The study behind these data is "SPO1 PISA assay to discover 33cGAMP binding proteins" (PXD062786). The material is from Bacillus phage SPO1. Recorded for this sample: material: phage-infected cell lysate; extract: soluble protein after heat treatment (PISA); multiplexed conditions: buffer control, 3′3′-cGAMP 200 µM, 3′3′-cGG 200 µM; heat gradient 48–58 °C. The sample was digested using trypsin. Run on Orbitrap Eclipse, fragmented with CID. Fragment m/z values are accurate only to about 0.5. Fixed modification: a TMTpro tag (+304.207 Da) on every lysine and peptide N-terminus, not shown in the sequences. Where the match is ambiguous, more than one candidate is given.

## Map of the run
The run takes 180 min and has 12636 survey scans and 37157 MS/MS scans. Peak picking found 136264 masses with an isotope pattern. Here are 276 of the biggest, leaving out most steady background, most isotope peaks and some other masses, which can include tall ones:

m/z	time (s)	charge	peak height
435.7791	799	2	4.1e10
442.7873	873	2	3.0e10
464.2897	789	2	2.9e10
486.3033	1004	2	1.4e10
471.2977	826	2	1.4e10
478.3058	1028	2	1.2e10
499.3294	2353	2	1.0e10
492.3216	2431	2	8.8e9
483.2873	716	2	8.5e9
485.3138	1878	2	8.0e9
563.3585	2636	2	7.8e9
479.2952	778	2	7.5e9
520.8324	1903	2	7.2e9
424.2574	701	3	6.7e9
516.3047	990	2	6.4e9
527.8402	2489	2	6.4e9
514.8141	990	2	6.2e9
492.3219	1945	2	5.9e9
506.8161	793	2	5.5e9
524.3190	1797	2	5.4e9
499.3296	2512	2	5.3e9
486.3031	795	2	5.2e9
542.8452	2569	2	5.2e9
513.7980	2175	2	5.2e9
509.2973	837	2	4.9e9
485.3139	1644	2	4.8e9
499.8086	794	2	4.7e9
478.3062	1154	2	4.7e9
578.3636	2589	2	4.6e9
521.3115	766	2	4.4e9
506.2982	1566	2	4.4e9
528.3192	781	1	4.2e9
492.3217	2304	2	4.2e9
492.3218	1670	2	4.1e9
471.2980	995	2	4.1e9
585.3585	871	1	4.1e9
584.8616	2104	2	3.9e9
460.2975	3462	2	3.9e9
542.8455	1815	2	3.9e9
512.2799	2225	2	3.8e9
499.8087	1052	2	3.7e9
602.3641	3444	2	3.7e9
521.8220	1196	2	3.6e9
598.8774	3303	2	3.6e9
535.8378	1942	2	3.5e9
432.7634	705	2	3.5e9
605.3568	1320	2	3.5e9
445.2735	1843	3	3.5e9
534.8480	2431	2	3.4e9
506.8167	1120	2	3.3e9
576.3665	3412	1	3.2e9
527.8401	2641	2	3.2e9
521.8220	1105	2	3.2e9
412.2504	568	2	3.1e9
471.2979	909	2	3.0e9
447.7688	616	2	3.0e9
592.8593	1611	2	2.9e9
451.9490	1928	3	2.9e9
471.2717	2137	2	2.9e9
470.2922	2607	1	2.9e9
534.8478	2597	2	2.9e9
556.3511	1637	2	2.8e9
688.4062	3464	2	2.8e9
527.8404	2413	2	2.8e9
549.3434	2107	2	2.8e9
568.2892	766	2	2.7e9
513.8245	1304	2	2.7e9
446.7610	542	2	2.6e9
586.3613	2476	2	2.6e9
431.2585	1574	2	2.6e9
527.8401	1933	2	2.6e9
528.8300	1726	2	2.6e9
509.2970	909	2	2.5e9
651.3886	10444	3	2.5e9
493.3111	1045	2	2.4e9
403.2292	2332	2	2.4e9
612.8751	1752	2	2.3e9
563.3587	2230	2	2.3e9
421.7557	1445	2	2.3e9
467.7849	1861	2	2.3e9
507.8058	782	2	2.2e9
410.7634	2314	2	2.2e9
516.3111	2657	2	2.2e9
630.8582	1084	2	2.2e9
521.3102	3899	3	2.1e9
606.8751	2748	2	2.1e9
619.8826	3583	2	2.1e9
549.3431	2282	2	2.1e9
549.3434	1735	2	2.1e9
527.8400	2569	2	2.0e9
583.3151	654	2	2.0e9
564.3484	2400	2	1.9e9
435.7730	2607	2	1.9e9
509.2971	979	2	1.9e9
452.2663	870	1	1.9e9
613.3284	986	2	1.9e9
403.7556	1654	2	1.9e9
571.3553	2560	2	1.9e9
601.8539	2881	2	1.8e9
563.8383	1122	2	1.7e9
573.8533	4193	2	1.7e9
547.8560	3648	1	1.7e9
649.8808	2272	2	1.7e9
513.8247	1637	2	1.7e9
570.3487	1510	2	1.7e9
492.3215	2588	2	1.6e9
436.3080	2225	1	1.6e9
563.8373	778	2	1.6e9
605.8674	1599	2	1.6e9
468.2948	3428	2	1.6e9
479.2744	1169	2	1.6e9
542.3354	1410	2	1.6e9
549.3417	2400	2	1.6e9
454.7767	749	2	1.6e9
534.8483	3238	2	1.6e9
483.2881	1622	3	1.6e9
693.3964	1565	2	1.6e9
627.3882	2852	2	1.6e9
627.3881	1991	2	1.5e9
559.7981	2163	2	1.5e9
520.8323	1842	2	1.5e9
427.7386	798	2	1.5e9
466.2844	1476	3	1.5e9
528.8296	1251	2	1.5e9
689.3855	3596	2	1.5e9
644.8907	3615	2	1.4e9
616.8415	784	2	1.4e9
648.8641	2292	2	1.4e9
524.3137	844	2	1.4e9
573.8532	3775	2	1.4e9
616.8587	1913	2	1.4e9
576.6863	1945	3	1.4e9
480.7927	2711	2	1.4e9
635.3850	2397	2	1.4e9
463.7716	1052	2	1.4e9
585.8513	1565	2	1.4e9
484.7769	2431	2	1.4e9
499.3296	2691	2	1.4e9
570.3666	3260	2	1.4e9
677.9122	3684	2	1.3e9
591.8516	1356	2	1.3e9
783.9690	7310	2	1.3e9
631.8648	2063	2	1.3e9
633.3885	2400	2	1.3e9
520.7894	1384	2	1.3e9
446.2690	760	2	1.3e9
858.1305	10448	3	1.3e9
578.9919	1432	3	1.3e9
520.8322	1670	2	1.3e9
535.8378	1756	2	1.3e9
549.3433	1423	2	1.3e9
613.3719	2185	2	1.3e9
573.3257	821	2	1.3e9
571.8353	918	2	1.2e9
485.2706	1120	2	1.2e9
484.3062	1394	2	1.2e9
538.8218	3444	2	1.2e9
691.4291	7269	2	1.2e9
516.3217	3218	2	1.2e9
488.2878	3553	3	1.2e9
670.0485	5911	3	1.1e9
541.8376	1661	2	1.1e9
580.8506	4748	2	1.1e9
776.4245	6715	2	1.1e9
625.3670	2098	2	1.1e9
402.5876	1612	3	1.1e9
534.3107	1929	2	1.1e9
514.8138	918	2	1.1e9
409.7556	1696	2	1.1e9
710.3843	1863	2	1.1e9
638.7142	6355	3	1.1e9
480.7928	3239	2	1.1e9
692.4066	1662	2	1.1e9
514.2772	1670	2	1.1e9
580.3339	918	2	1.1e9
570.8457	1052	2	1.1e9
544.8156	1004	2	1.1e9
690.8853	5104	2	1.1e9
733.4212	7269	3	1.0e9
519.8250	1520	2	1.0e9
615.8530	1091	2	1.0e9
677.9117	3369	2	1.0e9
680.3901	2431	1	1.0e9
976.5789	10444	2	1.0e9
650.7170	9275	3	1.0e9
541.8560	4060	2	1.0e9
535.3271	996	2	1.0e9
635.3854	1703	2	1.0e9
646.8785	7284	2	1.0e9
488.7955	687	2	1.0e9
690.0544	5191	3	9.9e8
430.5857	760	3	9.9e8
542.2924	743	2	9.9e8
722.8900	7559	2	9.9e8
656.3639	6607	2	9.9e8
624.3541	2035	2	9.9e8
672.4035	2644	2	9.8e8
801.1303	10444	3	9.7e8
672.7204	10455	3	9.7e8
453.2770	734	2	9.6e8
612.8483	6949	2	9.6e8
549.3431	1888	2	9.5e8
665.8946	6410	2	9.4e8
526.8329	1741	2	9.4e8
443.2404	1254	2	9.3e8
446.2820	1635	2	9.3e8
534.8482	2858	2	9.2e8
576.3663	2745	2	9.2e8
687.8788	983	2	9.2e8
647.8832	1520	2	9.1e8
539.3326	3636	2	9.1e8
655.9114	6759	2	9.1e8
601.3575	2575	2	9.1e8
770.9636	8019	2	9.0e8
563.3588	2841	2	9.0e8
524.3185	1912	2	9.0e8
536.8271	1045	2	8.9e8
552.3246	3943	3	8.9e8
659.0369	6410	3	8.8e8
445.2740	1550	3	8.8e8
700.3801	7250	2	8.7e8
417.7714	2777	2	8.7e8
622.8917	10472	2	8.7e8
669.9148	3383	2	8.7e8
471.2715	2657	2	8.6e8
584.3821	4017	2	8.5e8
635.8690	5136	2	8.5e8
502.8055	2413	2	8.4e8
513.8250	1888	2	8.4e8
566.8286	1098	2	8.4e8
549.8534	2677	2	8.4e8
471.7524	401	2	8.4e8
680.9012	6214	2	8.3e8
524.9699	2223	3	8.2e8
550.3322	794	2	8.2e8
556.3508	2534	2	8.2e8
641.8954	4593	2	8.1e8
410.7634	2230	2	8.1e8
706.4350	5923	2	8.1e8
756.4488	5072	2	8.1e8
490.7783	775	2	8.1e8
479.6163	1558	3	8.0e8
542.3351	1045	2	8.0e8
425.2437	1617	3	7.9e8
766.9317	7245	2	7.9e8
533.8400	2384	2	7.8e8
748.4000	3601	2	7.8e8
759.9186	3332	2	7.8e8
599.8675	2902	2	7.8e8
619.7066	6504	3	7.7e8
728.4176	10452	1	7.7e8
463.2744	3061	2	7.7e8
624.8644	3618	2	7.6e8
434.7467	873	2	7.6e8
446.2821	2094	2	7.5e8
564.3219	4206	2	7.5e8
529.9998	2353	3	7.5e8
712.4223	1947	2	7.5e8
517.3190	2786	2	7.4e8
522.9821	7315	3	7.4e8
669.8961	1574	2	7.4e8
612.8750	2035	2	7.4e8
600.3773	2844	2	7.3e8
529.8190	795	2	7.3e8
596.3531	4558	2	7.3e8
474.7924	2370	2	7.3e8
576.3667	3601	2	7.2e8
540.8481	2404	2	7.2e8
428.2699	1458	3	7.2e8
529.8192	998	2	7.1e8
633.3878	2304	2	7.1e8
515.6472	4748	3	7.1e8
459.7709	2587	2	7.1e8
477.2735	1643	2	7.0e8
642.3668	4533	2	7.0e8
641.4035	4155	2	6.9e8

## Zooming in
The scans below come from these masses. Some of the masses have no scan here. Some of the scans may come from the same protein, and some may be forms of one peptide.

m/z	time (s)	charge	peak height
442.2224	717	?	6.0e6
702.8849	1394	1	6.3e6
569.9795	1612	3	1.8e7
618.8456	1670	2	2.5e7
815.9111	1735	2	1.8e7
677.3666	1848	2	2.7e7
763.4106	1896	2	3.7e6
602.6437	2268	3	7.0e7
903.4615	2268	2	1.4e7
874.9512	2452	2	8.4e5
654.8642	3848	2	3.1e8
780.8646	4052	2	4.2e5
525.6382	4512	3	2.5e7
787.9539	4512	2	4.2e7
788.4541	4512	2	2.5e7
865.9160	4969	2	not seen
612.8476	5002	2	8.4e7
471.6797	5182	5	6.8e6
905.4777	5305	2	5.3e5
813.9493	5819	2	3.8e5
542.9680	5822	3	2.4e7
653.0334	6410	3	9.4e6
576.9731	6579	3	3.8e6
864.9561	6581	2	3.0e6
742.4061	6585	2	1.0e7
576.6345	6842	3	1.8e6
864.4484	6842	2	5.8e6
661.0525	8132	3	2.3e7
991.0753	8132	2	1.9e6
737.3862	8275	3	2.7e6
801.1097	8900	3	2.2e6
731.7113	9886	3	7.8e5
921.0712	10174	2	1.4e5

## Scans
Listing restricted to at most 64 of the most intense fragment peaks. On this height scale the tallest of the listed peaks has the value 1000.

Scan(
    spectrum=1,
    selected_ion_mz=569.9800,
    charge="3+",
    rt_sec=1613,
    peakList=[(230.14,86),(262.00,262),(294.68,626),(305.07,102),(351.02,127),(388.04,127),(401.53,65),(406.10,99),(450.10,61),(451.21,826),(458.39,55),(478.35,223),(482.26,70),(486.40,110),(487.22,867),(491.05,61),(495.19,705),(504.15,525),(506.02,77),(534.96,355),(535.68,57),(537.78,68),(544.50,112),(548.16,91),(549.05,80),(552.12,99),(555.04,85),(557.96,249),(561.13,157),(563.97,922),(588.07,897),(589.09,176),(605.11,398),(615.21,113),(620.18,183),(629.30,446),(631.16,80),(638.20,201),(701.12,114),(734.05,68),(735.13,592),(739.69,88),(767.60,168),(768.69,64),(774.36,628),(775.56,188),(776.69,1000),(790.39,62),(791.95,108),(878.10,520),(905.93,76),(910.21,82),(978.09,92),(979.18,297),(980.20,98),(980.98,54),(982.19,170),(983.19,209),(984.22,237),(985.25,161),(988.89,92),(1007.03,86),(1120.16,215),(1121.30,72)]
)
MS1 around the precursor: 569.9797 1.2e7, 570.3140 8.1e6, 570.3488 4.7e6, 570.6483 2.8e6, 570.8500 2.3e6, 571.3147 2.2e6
Peptide matches:
  SNNN(+0.98)GNTLHK	highly likely
From: Gp18.1 (18.1, B6V2R7)
Peak identities: 563.97 -> p-H2O^3+, 588.07 -> y2, 487.22 -> y6^2+, 451.21 -> y1, 495.19 -> b7-H2O^2+, 294.68 -> y2^2+, 735.13 -> b4, 504.15 -> b7^2+, 629.30 -> b9^2+, 620.18 -> b3, 589.09 -> y2 iso1, 561.13 -> b8^2+, 351.02 -> y3^2+, 701.12 -> y3, 544.50 -> y7^2+, 506.02 -> b2, 535.68 -> y7-H2O^2+, 458.39 -> y5^2+

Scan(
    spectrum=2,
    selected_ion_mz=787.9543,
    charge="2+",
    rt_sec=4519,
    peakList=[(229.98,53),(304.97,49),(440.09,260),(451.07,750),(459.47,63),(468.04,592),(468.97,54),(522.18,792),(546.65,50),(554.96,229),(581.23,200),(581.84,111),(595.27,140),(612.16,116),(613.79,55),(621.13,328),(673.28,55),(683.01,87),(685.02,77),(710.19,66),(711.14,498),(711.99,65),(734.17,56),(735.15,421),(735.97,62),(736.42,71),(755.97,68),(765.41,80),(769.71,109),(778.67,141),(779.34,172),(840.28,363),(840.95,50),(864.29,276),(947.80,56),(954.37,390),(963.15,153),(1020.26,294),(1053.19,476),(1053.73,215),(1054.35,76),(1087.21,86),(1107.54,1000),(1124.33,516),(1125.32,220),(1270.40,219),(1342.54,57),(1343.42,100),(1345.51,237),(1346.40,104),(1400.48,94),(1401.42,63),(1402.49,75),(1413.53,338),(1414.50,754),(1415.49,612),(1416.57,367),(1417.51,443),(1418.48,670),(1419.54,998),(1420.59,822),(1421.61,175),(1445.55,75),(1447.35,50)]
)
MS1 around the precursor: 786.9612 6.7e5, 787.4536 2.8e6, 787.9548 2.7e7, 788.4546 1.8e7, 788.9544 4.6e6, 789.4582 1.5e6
Peptide matches:
  YSGVENVAK	almost certain
From: Gp18.1 (18.1, B6V2R7)
Peak identities: 1107.54 -> y8, 522.18 -> y2, 451.07 -> y1, 468.04 -> b1, 1124.33 -> b8, 711.14 -> b4, 1053.19 -> b7, 735.15 -> y4, 954.37 -> b6, 840.28 -> b5, 621.13 -> y3, 1020.26 -> y7, 864.29 -> y5, 440.09 -> a1, 554.96 -> b2, 1125.32 -> b8 iso1, 963.15 -> y6, 778.67 -> p-H2O^2+, 612.16 -> b3, 711.99 -> b4 iso1, 735.97 -> y4 iso1, 468.97 -> b1 iso1

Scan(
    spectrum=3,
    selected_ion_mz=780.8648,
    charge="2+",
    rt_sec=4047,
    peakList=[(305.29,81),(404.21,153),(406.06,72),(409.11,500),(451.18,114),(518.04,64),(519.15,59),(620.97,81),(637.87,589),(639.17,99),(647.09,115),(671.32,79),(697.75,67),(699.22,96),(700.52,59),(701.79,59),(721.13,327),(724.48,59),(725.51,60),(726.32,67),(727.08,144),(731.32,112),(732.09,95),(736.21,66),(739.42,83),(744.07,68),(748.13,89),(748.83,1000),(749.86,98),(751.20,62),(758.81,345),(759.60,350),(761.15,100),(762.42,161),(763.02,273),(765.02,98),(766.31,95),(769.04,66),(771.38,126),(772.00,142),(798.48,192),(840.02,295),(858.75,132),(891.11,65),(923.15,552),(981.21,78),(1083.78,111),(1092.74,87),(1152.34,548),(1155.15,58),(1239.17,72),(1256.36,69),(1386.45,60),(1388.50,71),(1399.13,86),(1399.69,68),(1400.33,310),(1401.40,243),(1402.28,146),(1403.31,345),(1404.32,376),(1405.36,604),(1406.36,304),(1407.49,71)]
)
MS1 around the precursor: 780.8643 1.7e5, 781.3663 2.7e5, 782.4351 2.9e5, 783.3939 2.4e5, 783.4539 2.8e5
Peptide matches:
  TWESDNDSFR	almost certain
From: Gp18.1 (18.1, B6V2R7)
Peak identities: 637.87 -> y5, 923.15 -> b5, 1152.34 -> b7, 409.11 -> y3, 721.13 -> b3, 840.02 -> y7, 771.38 -> p-H2O^2+, 620.97 -> y5-NH3, 1239.17 -> b8, 406.06 -> b1, 736.21 -> y6-NH3, 1386.45 -> b9, 1155.15 -> y9

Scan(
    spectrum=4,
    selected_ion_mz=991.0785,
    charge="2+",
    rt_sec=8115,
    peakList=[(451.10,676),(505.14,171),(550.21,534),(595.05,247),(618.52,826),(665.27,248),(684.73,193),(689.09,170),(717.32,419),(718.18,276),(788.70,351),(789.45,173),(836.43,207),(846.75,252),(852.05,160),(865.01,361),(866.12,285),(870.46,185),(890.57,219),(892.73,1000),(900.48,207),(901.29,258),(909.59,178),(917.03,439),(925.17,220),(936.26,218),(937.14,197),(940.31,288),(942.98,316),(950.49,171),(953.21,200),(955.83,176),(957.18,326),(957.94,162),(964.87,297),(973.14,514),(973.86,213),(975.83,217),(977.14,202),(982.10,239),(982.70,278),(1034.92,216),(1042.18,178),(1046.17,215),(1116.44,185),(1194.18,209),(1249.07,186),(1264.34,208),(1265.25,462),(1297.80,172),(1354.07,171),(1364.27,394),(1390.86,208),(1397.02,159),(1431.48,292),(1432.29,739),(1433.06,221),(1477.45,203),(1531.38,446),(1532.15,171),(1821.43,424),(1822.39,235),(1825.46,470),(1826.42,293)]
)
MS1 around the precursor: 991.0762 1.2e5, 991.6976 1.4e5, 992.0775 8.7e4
Peptide matches:
  SILVAQEAAEDVK	almost certain
Peak identities: 618.52 -> b3, 451.10 -> y1, 550.21 -> y2, 717.32 -> b4, 1431.48 -> b11, 665.27 -> y3, 982.10 -> p-H2O^2+, 936.26 -> y6, 1264.34 -> y9, 1116.44 -> b8, 505.14 -> b2

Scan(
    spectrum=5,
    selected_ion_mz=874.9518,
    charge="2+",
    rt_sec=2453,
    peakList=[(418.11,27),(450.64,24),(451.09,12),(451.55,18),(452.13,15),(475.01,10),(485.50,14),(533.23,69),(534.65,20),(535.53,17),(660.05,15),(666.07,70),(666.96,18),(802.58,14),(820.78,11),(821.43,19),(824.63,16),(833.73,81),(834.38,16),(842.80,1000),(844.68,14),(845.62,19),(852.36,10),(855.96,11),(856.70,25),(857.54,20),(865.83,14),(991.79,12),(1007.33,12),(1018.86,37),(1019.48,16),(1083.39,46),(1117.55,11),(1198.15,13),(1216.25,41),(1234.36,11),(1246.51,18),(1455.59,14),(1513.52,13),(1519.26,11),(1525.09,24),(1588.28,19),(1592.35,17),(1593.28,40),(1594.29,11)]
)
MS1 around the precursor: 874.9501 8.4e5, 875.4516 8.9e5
Peptide matches:
  LDSNSM(+15.99)DNTK	about even
From: Gp18.1 (18.1, B6V2R7), if the peptide is right
Peak identities: 533.23 -> b2, 1083.39 -> b7, 1216.25 -> y8, 418.11 -> b1

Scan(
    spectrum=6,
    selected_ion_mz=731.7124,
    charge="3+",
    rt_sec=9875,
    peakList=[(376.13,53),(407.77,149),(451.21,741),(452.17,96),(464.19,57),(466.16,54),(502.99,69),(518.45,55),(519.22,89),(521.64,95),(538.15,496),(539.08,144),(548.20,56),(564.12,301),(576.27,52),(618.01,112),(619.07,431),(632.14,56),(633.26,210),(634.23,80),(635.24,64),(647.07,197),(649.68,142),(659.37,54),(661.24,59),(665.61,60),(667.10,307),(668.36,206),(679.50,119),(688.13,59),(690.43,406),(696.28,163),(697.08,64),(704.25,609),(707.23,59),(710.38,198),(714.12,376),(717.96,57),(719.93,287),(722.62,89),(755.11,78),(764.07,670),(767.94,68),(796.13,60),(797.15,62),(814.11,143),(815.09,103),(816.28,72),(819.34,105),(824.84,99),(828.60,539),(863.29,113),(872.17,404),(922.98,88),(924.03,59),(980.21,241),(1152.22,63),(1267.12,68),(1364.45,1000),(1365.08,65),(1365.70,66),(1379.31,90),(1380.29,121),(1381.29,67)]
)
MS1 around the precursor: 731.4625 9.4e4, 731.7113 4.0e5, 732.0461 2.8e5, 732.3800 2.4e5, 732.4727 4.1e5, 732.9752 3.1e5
Peptide matches:
  AELSW(+31.99)LDDLM(+15.99)ESK	highly likely
Peak identities: 451.21 -> y1, 764.07 -> b10^2+, 828.60 -> b11^2+, 538.15 -> y2, 690.43 -> b9^2+, 872.17 -> b12^2+, 667.10 -> y3, 407.77 -> y4^2+, 539.08 -> y2 iso1, 814.11 -> y4, 618.01 -> b3, 819.34 -> b11-H2O^2+, 452.17 -> y1 iso1, 521.64 -> y6^2+, 1379.31 -> b9, 519.22 -> b6^2+, 797.15 -> y4-NH3, 796.13 -> y4-H2O, 464.19 -> y5^2+, 376.13 -> b1, 576.27 -> b7^2+

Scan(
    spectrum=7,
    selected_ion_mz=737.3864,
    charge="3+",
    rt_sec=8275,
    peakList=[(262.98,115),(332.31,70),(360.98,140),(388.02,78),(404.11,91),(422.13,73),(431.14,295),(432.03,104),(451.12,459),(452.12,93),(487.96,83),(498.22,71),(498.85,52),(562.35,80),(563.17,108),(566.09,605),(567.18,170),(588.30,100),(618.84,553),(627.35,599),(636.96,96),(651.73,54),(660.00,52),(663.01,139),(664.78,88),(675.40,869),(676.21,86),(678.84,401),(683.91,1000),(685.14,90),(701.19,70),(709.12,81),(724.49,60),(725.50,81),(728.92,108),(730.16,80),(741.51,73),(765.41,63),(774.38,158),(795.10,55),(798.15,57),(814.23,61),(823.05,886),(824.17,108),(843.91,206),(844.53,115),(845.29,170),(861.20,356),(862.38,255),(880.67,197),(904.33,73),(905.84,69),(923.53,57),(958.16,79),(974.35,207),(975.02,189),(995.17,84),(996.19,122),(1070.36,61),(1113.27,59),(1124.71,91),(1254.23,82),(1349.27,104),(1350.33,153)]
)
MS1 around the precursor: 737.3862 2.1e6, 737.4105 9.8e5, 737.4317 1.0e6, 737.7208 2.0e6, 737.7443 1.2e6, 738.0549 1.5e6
Peptide matches:
  ANFTGSIEEIDYDK	highly likely
Peak identities: 683.91 -> b10^2+, 823.05 -> b12^2+, 566.09 -> y2, 627.35 -> b9^2+, 451.12 -> y1, 861.20 -> y12^2+, 880.67 -> b13^2+, 567.18 -> y2 iso1, 844.53 -> y4, 563.17 -> b8^2+, 452.12 -> y1 iso1, 664.78 -> y8^2+, 741.51 -> b11^2+, 498.22 -> b7^2+, 795.10 -> b5

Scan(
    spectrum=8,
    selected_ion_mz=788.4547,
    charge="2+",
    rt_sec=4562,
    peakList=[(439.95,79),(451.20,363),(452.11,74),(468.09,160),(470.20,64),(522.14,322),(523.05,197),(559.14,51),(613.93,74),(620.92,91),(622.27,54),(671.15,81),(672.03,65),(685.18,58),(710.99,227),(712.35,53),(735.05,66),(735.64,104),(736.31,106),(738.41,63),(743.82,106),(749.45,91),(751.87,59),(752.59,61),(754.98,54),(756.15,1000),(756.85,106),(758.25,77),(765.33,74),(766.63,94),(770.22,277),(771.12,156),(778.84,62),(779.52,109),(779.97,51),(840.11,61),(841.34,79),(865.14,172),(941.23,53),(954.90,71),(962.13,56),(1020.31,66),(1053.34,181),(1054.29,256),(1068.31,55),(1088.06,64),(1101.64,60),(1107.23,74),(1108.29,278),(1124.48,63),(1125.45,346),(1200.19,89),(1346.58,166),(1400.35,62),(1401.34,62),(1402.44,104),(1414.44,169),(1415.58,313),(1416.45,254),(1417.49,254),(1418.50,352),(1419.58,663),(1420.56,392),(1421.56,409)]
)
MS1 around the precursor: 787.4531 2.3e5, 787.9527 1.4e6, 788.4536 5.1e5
Peptide matches:
  YSGVENVAK picked at isotope +1	more likely than not
From: Gp18.1 (18.1, B6V2R7), if the peptide is right
Peak identities: 451.20 -> y1, 522.14 -> y2, 1053.34 -> b7, 468.09 -> b1, 452.11 -> y1 iso1, 1020.31 -> y7, 1124.48 -> b8, 778.84 -> p-H2O^2+, 840.11 -> b5

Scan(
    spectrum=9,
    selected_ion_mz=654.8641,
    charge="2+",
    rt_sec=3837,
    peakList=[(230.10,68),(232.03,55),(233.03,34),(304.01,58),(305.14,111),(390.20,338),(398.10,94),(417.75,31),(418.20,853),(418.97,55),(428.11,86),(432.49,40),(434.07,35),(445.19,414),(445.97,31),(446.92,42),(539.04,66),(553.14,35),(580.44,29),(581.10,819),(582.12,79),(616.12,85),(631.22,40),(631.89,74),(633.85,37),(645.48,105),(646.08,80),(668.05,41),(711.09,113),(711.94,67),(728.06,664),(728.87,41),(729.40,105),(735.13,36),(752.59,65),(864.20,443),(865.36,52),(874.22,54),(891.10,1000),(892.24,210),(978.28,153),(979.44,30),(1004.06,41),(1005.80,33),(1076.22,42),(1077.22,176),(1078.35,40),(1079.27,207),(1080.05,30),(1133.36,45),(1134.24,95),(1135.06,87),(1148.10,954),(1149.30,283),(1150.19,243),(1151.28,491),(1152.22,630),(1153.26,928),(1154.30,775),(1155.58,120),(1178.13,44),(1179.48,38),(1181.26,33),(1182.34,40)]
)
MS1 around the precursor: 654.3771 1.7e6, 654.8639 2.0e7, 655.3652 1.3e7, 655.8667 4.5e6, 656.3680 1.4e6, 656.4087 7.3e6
Peptide matches:
  IYPGENVGR	almost certain
Peak identities: 891.10 -> y8, 418.20 -> b1, 581.10 -> b2, 728.06 -> y7, 864.20 -> b5, 445.19 -> y4, 390.20 -> a1, 892.24 -> y8 iso1, 1077.22 -> b7, 978.28 -> b6, 711.09 -> y7-NH3, 645.48 -> p-H2O^2+, 1134.24 -> b8, 428.11 -> y4-NH3, 582.12 -> b2 iso1, 711.94 -> y7-NH3 iso1, 232.03 -> y2, 874.22 -> y8-NH3, 865.36 -> b5 iso1, 728.87 -> y7 iso1, 631.22 -> y6, 1078.35 -> b7 iso1, 735.13 -> b4, 553.14 -> a2, 979.44 -> b6 iso1

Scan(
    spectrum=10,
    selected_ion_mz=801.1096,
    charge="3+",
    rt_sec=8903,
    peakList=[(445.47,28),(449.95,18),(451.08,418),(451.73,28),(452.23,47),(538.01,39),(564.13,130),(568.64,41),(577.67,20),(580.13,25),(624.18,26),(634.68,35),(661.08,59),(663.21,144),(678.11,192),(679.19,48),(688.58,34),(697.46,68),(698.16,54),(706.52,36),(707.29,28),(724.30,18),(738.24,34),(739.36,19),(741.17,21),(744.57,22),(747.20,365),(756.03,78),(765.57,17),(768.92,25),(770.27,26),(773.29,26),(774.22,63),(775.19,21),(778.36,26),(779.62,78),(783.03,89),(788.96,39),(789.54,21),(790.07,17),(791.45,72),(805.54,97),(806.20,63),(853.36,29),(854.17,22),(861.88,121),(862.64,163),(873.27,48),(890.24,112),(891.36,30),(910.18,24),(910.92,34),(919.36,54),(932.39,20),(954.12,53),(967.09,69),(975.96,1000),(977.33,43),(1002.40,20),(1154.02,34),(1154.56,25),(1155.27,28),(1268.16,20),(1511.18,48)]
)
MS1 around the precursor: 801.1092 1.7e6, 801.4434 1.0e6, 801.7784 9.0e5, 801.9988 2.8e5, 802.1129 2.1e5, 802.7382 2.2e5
Peptide matches:
  YDQDQSINGSVVLNLK	almost certain
From: Gp18.1 (18.1, B6V2R7)
Peak identities: 975.96 -> b15^2+, 451.08 -> y1, 747.20 -> b11-H2O^2+, 678.11 -> y3, 862.64 -> b13^2+, 663.21 -> b9^2+, 564.13 -> y2, 890.24 -> y5, 805.54 -> b12^2+, 791.45 -> y4, 774.22 -> y4-NH3, 919.36 -> b14^2+, 954.12 -> b5, 873.27 -> y5-NH3, 679.19 -> y3 iso1, 634.68 -> b8^2+, 891.36 -> y5 iso1, 773.29 -> y4-H2O, 624.18 -> y9^2+, 775.19 -> y4-NH3 iso1

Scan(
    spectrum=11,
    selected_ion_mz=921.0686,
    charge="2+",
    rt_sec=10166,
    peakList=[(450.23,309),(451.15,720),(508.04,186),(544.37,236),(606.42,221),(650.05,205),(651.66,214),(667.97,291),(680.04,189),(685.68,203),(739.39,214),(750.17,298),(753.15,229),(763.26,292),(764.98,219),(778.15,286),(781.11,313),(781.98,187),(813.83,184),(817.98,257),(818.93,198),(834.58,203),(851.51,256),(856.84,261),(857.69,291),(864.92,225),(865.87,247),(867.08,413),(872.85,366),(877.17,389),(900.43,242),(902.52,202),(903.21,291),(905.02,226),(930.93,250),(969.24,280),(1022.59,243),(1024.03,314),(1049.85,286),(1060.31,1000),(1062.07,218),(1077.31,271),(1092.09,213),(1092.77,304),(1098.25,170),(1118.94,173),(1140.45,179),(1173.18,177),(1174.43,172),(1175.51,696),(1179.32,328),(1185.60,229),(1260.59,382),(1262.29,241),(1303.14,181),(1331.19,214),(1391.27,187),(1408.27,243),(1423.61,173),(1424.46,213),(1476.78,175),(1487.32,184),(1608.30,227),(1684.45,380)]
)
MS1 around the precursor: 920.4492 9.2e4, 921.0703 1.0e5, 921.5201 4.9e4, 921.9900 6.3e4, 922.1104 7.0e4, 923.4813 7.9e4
Peptide matches:
  LYSLPNVTVVK	highly likely
Peak identities: 1060.31 -> y7, 451.15 -> y1, 1260.59 -> y9, 781.11 -> b4, 750.17 -> y4, 763.26 -> b4-H2O, 667.97 -> b3, 753.15 -> a4, 650.05 -> b3-H2O, 781.98 -> b4 iso1, 1423.61 -> y10, 1174.43 -> b8-H2O

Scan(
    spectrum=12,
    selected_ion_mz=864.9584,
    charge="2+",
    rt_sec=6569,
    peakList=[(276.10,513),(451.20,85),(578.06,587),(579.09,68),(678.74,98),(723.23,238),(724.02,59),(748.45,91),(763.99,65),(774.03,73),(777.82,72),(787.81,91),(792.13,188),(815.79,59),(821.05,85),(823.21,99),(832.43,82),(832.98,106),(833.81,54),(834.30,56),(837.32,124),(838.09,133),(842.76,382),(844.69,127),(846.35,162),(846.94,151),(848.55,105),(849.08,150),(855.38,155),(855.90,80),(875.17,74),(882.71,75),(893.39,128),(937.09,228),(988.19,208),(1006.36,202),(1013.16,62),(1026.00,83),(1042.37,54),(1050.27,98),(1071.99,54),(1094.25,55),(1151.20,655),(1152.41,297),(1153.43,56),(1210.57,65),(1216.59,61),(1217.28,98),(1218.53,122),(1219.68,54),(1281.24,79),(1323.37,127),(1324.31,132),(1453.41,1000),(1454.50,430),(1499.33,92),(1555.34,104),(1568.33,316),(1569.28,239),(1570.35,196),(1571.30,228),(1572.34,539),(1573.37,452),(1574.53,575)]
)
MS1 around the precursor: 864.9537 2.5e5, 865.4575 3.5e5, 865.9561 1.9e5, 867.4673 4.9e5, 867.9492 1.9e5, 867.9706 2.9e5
Peptide matches:
  TGDTITIFQGDTR	almost certain
Peak identities: 1453.41 -> b11, 1151.20 -> y10, 578.06 -> b3, 276.10 -> y2, 1454.50 -> b11 iso1, 723.23 -> y6, 937.09 -> y8, 988.19 -> b7-H2O, 1006.36 -> b7, 792.13 -> b5, 1324.31 -> y12 iso1, 893.39 -> b6, 1323.37 -> y12, 1050.27 -> y9, 855.90 -> p-H2O^2+, 1281.24 -> b9, 875.17 -> b6-H2O, 774.03 -> b5-H2O, 579.09 -> b3 iso1

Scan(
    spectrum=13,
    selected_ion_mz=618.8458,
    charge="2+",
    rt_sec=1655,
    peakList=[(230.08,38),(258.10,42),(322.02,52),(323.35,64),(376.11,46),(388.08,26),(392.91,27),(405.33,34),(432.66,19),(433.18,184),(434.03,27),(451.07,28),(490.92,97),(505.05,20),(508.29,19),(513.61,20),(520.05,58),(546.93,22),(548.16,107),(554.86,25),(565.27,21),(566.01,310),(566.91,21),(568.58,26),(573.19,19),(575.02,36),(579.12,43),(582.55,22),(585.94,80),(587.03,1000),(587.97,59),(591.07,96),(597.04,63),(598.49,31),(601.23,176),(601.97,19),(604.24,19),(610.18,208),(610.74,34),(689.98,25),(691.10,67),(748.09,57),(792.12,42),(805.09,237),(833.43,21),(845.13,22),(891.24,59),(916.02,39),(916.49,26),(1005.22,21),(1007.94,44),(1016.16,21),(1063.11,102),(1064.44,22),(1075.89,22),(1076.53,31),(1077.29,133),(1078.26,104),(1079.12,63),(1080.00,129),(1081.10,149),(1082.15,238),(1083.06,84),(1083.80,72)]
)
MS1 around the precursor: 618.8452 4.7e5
Peptide matches:
  SVQTAVGDR	highly likely
Peak identities: 610.18 -> p-H2O^2+, 601.23 -> b3-H2O or y6-NH3

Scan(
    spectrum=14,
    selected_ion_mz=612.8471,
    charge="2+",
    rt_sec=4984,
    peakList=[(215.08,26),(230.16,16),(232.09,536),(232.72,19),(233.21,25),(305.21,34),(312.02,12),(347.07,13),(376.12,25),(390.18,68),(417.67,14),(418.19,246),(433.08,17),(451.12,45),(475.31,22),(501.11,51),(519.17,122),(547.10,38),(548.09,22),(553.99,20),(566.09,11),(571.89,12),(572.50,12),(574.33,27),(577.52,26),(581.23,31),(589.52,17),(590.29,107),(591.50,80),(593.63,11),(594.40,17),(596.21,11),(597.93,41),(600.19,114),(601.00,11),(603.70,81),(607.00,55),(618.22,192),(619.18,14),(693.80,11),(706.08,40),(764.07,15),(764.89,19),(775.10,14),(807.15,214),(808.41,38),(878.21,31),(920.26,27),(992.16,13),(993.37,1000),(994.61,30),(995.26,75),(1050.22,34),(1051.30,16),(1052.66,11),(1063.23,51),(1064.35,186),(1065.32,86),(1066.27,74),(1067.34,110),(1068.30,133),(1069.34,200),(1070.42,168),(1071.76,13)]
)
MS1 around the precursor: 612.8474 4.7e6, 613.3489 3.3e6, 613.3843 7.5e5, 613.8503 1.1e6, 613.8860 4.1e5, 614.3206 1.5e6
Peptide matches:
  ITVPYDGR	almost certain
From: Gp18.1 (18.1, B6V2R7)
Peak identities: 993.37 -> b6, 232.09 -> y2, 418.19 -> b1, 807.15 -> y7, 618.22 -> b3, 519.17 -> b2, 600.19 -> b3-H2O, 590.29 -> a3, 603.70 -> p-H2O^2+, 390.18 -> a1, 607.00 -> y5, 501.11 -> b2-H2O, 706.08 -> y6, 1050.22 -> b7, 878.21 -> b5, 215.08 -> y2-NH3, 1051.30 -> b7 iso1, 619.18 -> b3 iso1, 601.00 -> b3-H2O iso1

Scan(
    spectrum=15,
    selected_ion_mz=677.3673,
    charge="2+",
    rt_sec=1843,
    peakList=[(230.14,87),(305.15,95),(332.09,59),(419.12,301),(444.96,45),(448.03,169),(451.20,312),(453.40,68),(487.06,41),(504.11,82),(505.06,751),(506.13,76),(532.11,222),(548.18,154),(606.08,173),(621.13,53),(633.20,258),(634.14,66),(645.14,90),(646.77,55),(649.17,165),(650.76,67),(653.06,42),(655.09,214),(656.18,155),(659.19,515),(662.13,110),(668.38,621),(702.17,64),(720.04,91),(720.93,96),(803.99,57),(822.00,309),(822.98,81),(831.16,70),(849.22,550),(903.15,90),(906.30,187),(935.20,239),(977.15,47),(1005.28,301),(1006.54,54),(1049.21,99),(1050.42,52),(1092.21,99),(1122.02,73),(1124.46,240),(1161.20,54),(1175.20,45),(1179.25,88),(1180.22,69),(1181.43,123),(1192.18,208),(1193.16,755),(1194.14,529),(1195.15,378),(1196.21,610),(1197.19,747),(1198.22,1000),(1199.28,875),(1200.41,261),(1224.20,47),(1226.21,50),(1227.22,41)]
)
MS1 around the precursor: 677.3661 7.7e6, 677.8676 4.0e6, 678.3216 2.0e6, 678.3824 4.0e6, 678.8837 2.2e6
Peptide matches:
  NITSEGVSSR	almost certain
From: Gp18.1 (18.1, B6V2R7)
Peak identities: 505.06 -> y5, 668.38 -> p-H2O^2+, 849.22 -> b5, 822.00 -> y8, 419.12 -> b1, 1005.28 -> b7, 633.20 -> b3, 935.20 -> y9, 532.11 -> b2, 906.30 -> b6, 448.03 -> y4, 504.11 -> a2, 822.98 -> y8 iso1, 506.13 -> y5 iso1, 831.16 -> b5-H2O, 702.17 -> b4-H2O, 332.09 -> y3-NH3, 487.06 -> y5-H2O

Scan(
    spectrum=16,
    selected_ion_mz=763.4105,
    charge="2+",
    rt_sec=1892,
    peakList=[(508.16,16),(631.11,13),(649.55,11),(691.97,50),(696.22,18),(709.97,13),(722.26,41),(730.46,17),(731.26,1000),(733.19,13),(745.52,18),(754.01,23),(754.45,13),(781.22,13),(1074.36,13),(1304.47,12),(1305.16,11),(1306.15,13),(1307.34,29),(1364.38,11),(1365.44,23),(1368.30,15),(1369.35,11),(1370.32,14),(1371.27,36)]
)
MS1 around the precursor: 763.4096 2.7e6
Peptide matches:
  M(+15.99)YNTSTGK	about even
From: Gp18.1 (18.1, B6V2R7), if the peptide is right
Peak identities: nothing assigned

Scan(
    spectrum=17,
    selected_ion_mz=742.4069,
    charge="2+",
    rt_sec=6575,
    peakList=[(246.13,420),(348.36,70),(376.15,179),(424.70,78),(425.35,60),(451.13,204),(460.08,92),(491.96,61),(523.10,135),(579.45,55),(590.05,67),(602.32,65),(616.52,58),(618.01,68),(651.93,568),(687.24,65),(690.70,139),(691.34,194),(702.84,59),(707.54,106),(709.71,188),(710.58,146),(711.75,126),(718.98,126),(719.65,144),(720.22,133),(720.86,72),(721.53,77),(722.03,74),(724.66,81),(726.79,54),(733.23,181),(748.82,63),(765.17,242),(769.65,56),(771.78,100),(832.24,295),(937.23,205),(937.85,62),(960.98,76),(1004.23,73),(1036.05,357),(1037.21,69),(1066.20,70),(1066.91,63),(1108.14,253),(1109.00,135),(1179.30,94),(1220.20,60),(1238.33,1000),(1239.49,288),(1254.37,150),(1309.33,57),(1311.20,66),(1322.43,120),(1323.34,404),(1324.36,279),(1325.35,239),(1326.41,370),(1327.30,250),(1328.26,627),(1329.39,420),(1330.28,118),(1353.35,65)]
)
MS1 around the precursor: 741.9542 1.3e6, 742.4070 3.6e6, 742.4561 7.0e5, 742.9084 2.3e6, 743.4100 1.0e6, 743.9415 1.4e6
Peptide matches:
  AFEITAVSDAR	almost certain
Peak identities: 1238.33 -> b9, 651.93 -> b3, 246.13 -> y2, 832.24 -> y8, 1239.49 -> b9 iso1, 1108.14 -> y10, 765.17 -> b4, 937.23 -> b6, 733.23 -> p-H2O^2+, 376.15 -> b1, 1109.00 -> y10 iso1, 523.10 -> b2, 718.98 -> y7, 618.01 -> y6, 1309.33 -> b10

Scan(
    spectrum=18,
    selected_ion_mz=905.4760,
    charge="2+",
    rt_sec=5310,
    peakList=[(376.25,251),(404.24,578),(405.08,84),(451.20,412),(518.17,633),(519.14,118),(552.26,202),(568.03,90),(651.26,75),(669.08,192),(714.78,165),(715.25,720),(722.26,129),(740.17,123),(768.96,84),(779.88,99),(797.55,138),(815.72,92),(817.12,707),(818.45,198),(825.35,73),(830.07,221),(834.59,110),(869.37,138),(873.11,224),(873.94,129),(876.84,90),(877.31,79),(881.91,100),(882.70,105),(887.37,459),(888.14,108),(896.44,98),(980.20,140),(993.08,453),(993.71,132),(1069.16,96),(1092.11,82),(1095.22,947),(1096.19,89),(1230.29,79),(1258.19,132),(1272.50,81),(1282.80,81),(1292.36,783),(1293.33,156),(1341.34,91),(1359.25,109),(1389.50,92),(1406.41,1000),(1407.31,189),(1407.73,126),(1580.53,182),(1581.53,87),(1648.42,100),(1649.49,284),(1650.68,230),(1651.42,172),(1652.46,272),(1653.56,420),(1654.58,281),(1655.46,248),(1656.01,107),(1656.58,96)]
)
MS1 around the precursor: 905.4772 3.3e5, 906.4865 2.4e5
Peptide matches:
  VNPSDYDYTK	almost certain
Peak identities: 1406.41 -> y9, 1095.22 -> b7, 1292.36 -> y8, 715.25 -> y3, 817.12 -> b5, 518.17 -> b2, 404.24 -> b1, 993.08 -> y5, 451.20 -> y1, 830.07 -> y4, 552.26 -> y2, 1407.31 -> y9 iso1, 1293.33 -> y8 iso1, 980.20 -> b6, 1258.19 -> b8, 519.14 -> b2 iso1, 1359.25 -> b9, 896.44 -> p-H2O^2+, 1389.50 -> y9-NH3, 1341.34 -> b9-H2O, 1096.19 -> b7 iso1, 405.08 -> b1 iso1, 1230.29 -> a8

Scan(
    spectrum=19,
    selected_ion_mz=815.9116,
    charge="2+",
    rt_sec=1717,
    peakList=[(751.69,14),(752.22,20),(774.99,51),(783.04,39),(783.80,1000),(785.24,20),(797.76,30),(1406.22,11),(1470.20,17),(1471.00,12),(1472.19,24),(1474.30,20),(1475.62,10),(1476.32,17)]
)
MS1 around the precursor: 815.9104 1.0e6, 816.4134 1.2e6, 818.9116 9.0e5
Peptide matches:
  STGTNNVYM(+15.99)PAR	about even
From: Gp18.1 (18.1, B6V2R7), if the peptide is right
Peak identities: 752.22 -> y6

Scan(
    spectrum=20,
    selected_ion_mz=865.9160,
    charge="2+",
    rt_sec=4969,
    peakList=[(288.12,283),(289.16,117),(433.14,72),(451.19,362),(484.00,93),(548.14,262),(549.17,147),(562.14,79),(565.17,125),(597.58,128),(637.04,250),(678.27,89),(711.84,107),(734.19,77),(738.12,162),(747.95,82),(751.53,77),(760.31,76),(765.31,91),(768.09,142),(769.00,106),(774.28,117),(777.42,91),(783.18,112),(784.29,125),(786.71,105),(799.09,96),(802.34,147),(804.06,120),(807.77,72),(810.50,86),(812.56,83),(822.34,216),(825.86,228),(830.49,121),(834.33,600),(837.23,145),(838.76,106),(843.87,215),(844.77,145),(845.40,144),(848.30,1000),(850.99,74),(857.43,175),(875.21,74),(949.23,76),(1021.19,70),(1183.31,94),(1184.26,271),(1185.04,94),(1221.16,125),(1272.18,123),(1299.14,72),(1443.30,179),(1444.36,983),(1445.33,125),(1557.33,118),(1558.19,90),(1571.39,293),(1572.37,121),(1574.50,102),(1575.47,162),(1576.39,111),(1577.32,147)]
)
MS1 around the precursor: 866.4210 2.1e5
Peptide matches: no confident match

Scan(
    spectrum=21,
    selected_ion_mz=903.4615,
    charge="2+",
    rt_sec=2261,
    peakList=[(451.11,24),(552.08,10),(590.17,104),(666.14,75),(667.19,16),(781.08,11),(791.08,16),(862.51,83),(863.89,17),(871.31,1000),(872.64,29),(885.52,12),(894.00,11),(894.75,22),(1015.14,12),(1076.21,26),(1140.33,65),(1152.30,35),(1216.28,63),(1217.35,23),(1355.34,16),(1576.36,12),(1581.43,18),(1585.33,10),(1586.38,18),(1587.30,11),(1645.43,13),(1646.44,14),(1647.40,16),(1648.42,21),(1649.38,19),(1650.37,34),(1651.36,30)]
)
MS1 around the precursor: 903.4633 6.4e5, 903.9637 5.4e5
Peptide matches:
  GLDSNSM(+15.99)DNTK	almost certain
From: Gp18.1 (18.1, B6V2R7)
Peak identities: 590.17 -> b3, 666.14 -> y3, 1140.33 -> b8, 1216.28 -> y8, 451.11 -> y1, 1217.35 -> y8 iso1, 667.19 -> y3 iso1, 1355.34 -> b10

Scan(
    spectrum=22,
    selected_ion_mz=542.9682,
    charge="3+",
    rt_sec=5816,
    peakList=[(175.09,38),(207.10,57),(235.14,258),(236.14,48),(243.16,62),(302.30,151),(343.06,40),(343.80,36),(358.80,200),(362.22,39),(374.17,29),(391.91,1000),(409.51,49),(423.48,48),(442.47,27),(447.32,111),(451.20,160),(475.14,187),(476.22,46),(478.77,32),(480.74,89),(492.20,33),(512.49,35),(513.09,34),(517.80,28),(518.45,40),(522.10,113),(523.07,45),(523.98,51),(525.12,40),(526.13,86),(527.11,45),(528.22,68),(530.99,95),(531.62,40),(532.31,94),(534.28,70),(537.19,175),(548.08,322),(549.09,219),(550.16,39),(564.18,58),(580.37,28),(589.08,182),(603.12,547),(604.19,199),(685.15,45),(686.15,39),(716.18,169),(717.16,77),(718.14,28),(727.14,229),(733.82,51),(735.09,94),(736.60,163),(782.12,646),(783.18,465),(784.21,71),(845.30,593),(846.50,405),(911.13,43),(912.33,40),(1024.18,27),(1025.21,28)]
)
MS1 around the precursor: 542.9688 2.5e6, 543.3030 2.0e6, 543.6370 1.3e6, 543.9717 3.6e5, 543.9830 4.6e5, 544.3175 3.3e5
Peptide matches:
  GIQLEPHPFER	almost certain
Peak identities: 391.91 -> y6^2+, 782.12 -> y6, 845.30 -> b5, 603.12 -> b3, 548.08 -> y4, 727.14 -> b10^2+, 358.80 -> b4^2+, 604.19 -> b3 iso1, 475.14 -> b2, 589.08 -> b8^2+, 537.19 -> p-H2O^3+, 716.18 -> b4, 451.20 -> y3, 302.30 -> b3^2+, 447.32 -> y7-H2O^2+ or a2, 530.99 -> y4-NH3 or b7-H2O^2+, 717.16 -> b4 iso1, 476.22 -> b2 iso1, 685.15 -> y5, 911.13 -> y7, 343.06 -> y5^2+, 362.22 -> b1, 175.09 -> y1, 512.49 -> y8^2+

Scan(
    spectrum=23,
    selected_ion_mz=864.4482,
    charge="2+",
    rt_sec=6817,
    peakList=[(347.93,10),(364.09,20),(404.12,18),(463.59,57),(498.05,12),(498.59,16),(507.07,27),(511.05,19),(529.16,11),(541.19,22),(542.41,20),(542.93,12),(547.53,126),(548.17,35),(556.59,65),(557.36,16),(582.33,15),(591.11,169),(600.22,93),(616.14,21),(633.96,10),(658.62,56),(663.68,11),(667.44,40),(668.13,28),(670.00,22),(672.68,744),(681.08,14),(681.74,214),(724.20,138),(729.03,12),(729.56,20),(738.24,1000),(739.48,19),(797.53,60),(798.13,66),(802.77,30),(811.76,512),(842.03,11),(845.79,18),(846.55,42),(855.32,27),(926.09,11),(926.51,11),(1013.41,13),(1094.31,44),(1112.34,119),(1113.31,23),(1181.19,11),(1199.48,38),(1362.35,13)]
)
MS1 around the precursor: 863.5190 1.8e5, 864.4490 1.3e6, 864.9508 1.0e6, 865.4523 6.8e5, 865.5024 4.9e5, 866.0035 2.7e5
Peptide matches:
  VHEQQSVSYLFS	almost certain
Peak identities: 738.24 -> b10^2+, 672.68 -> b9-H2O^2+, 811.76 -> b11^2+, 681.74 -> b9^2+, 591.11 -> b8-H2O^2+, 1112.34 -> b7, 600.22 -> b8^2+, 798.13 -> b4, 1094.31 -> b7-H2O, 1199.48 -> b8, 855.32 -> p-H2O^2+, 1113.31 -> b7 iso1, 541.19 -> b2, 616.14 -> y5

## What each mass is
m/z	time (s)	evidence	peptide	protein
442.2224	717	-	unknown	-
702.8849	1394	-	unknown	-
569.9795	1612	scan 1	SNNN(+0.98)GNTLHK	Gp18.1 (B6V2R7)
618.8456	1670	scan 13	SVQTAVGDR	-
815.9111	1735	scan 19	STGTNNVYM(+15.99)PAR (uncertain)	Gp18.1 (B6V2R7), if the peptide is right
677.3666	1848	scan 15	NITSEGVSSR	Gp18.1 (B6V2R7)
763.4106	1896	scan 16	M(+15.99)YNTSTGK (uncertain)	Gp18.1 (B6V2R7), if the peptide is right
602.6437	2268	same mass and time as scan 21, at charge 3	GLDSNSM(+15.99)DNTK	Gp18.1 (B6V2R7)
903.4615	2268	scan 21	GLDSNSM(+15.99)DNTK	Gp18.1 (B6V2R7)
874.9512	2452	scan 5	LDSNSM(+15.99)DNTK (uncertain)	Gp18.1 (B6V2R7), if the peptide is right
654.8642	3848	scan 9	IYPGENVGR	-
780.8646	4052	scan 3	TWESDNDSFR	Gp18.1 (B6V2R7)
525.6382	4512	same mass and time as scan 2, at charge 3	YSGVENVAK	Gp18.1 (B6V2R7)
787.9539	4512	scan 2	YSGVENVAK	Gp18.1 (B6V2R7)
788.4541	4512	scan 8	YSGVENVAK picked at isotope +1 (uncertain)	Gp18.1 (B6V2R7), if the peptide is right
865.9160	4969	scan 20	unknown	-
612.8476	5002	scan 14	ITVPYDGR	Gp18.1 (B6V2R7)
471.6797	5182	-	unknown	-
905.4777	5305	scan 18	VNPSDYDYTK	-
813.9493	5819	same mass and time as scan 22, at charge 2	GIQLEPHPFER	-
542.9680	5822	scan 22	GIQLEPHPFER	-
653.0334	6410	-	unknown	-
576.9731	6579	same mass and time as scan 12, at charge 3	TGDTITIFQGDTR	-
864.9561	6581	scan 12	TGDTITIFQGDTR	-
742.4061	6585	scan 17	AFEITAVSDAR	-
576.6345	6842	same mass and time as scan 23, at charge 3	VHEQQSVSYLFS	-
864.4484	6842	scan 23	VHEQQSVSYLFS	-
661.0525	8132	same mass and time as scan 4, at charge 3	SILVAQEAAEDVK	-
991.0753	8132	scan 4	SILVAQEAAEDVK	-
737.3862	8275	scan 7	ANFTGSIEEIDYDK	-
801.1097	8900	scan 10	YDQDQSINGSVVLNLK	Gp18.1 (B6V2R7)
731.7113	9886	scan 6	AELSW(+31.99)LDDLM(+15.99)ESK	-
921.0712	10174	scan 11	LYSLPNVTVVK	-

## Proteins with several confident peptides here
- Scans 1, 2, 3, 10, 14, 15 and 21: 7 peptides of Gp18.1 (18.1, B6V2R7). These scans cover residues 18-27, 351-359, 379-388, 409-419, 521-528, 580-595 and 615-624 of its 638 residues. Scans 5, 8, 16 and 19 may belong here too.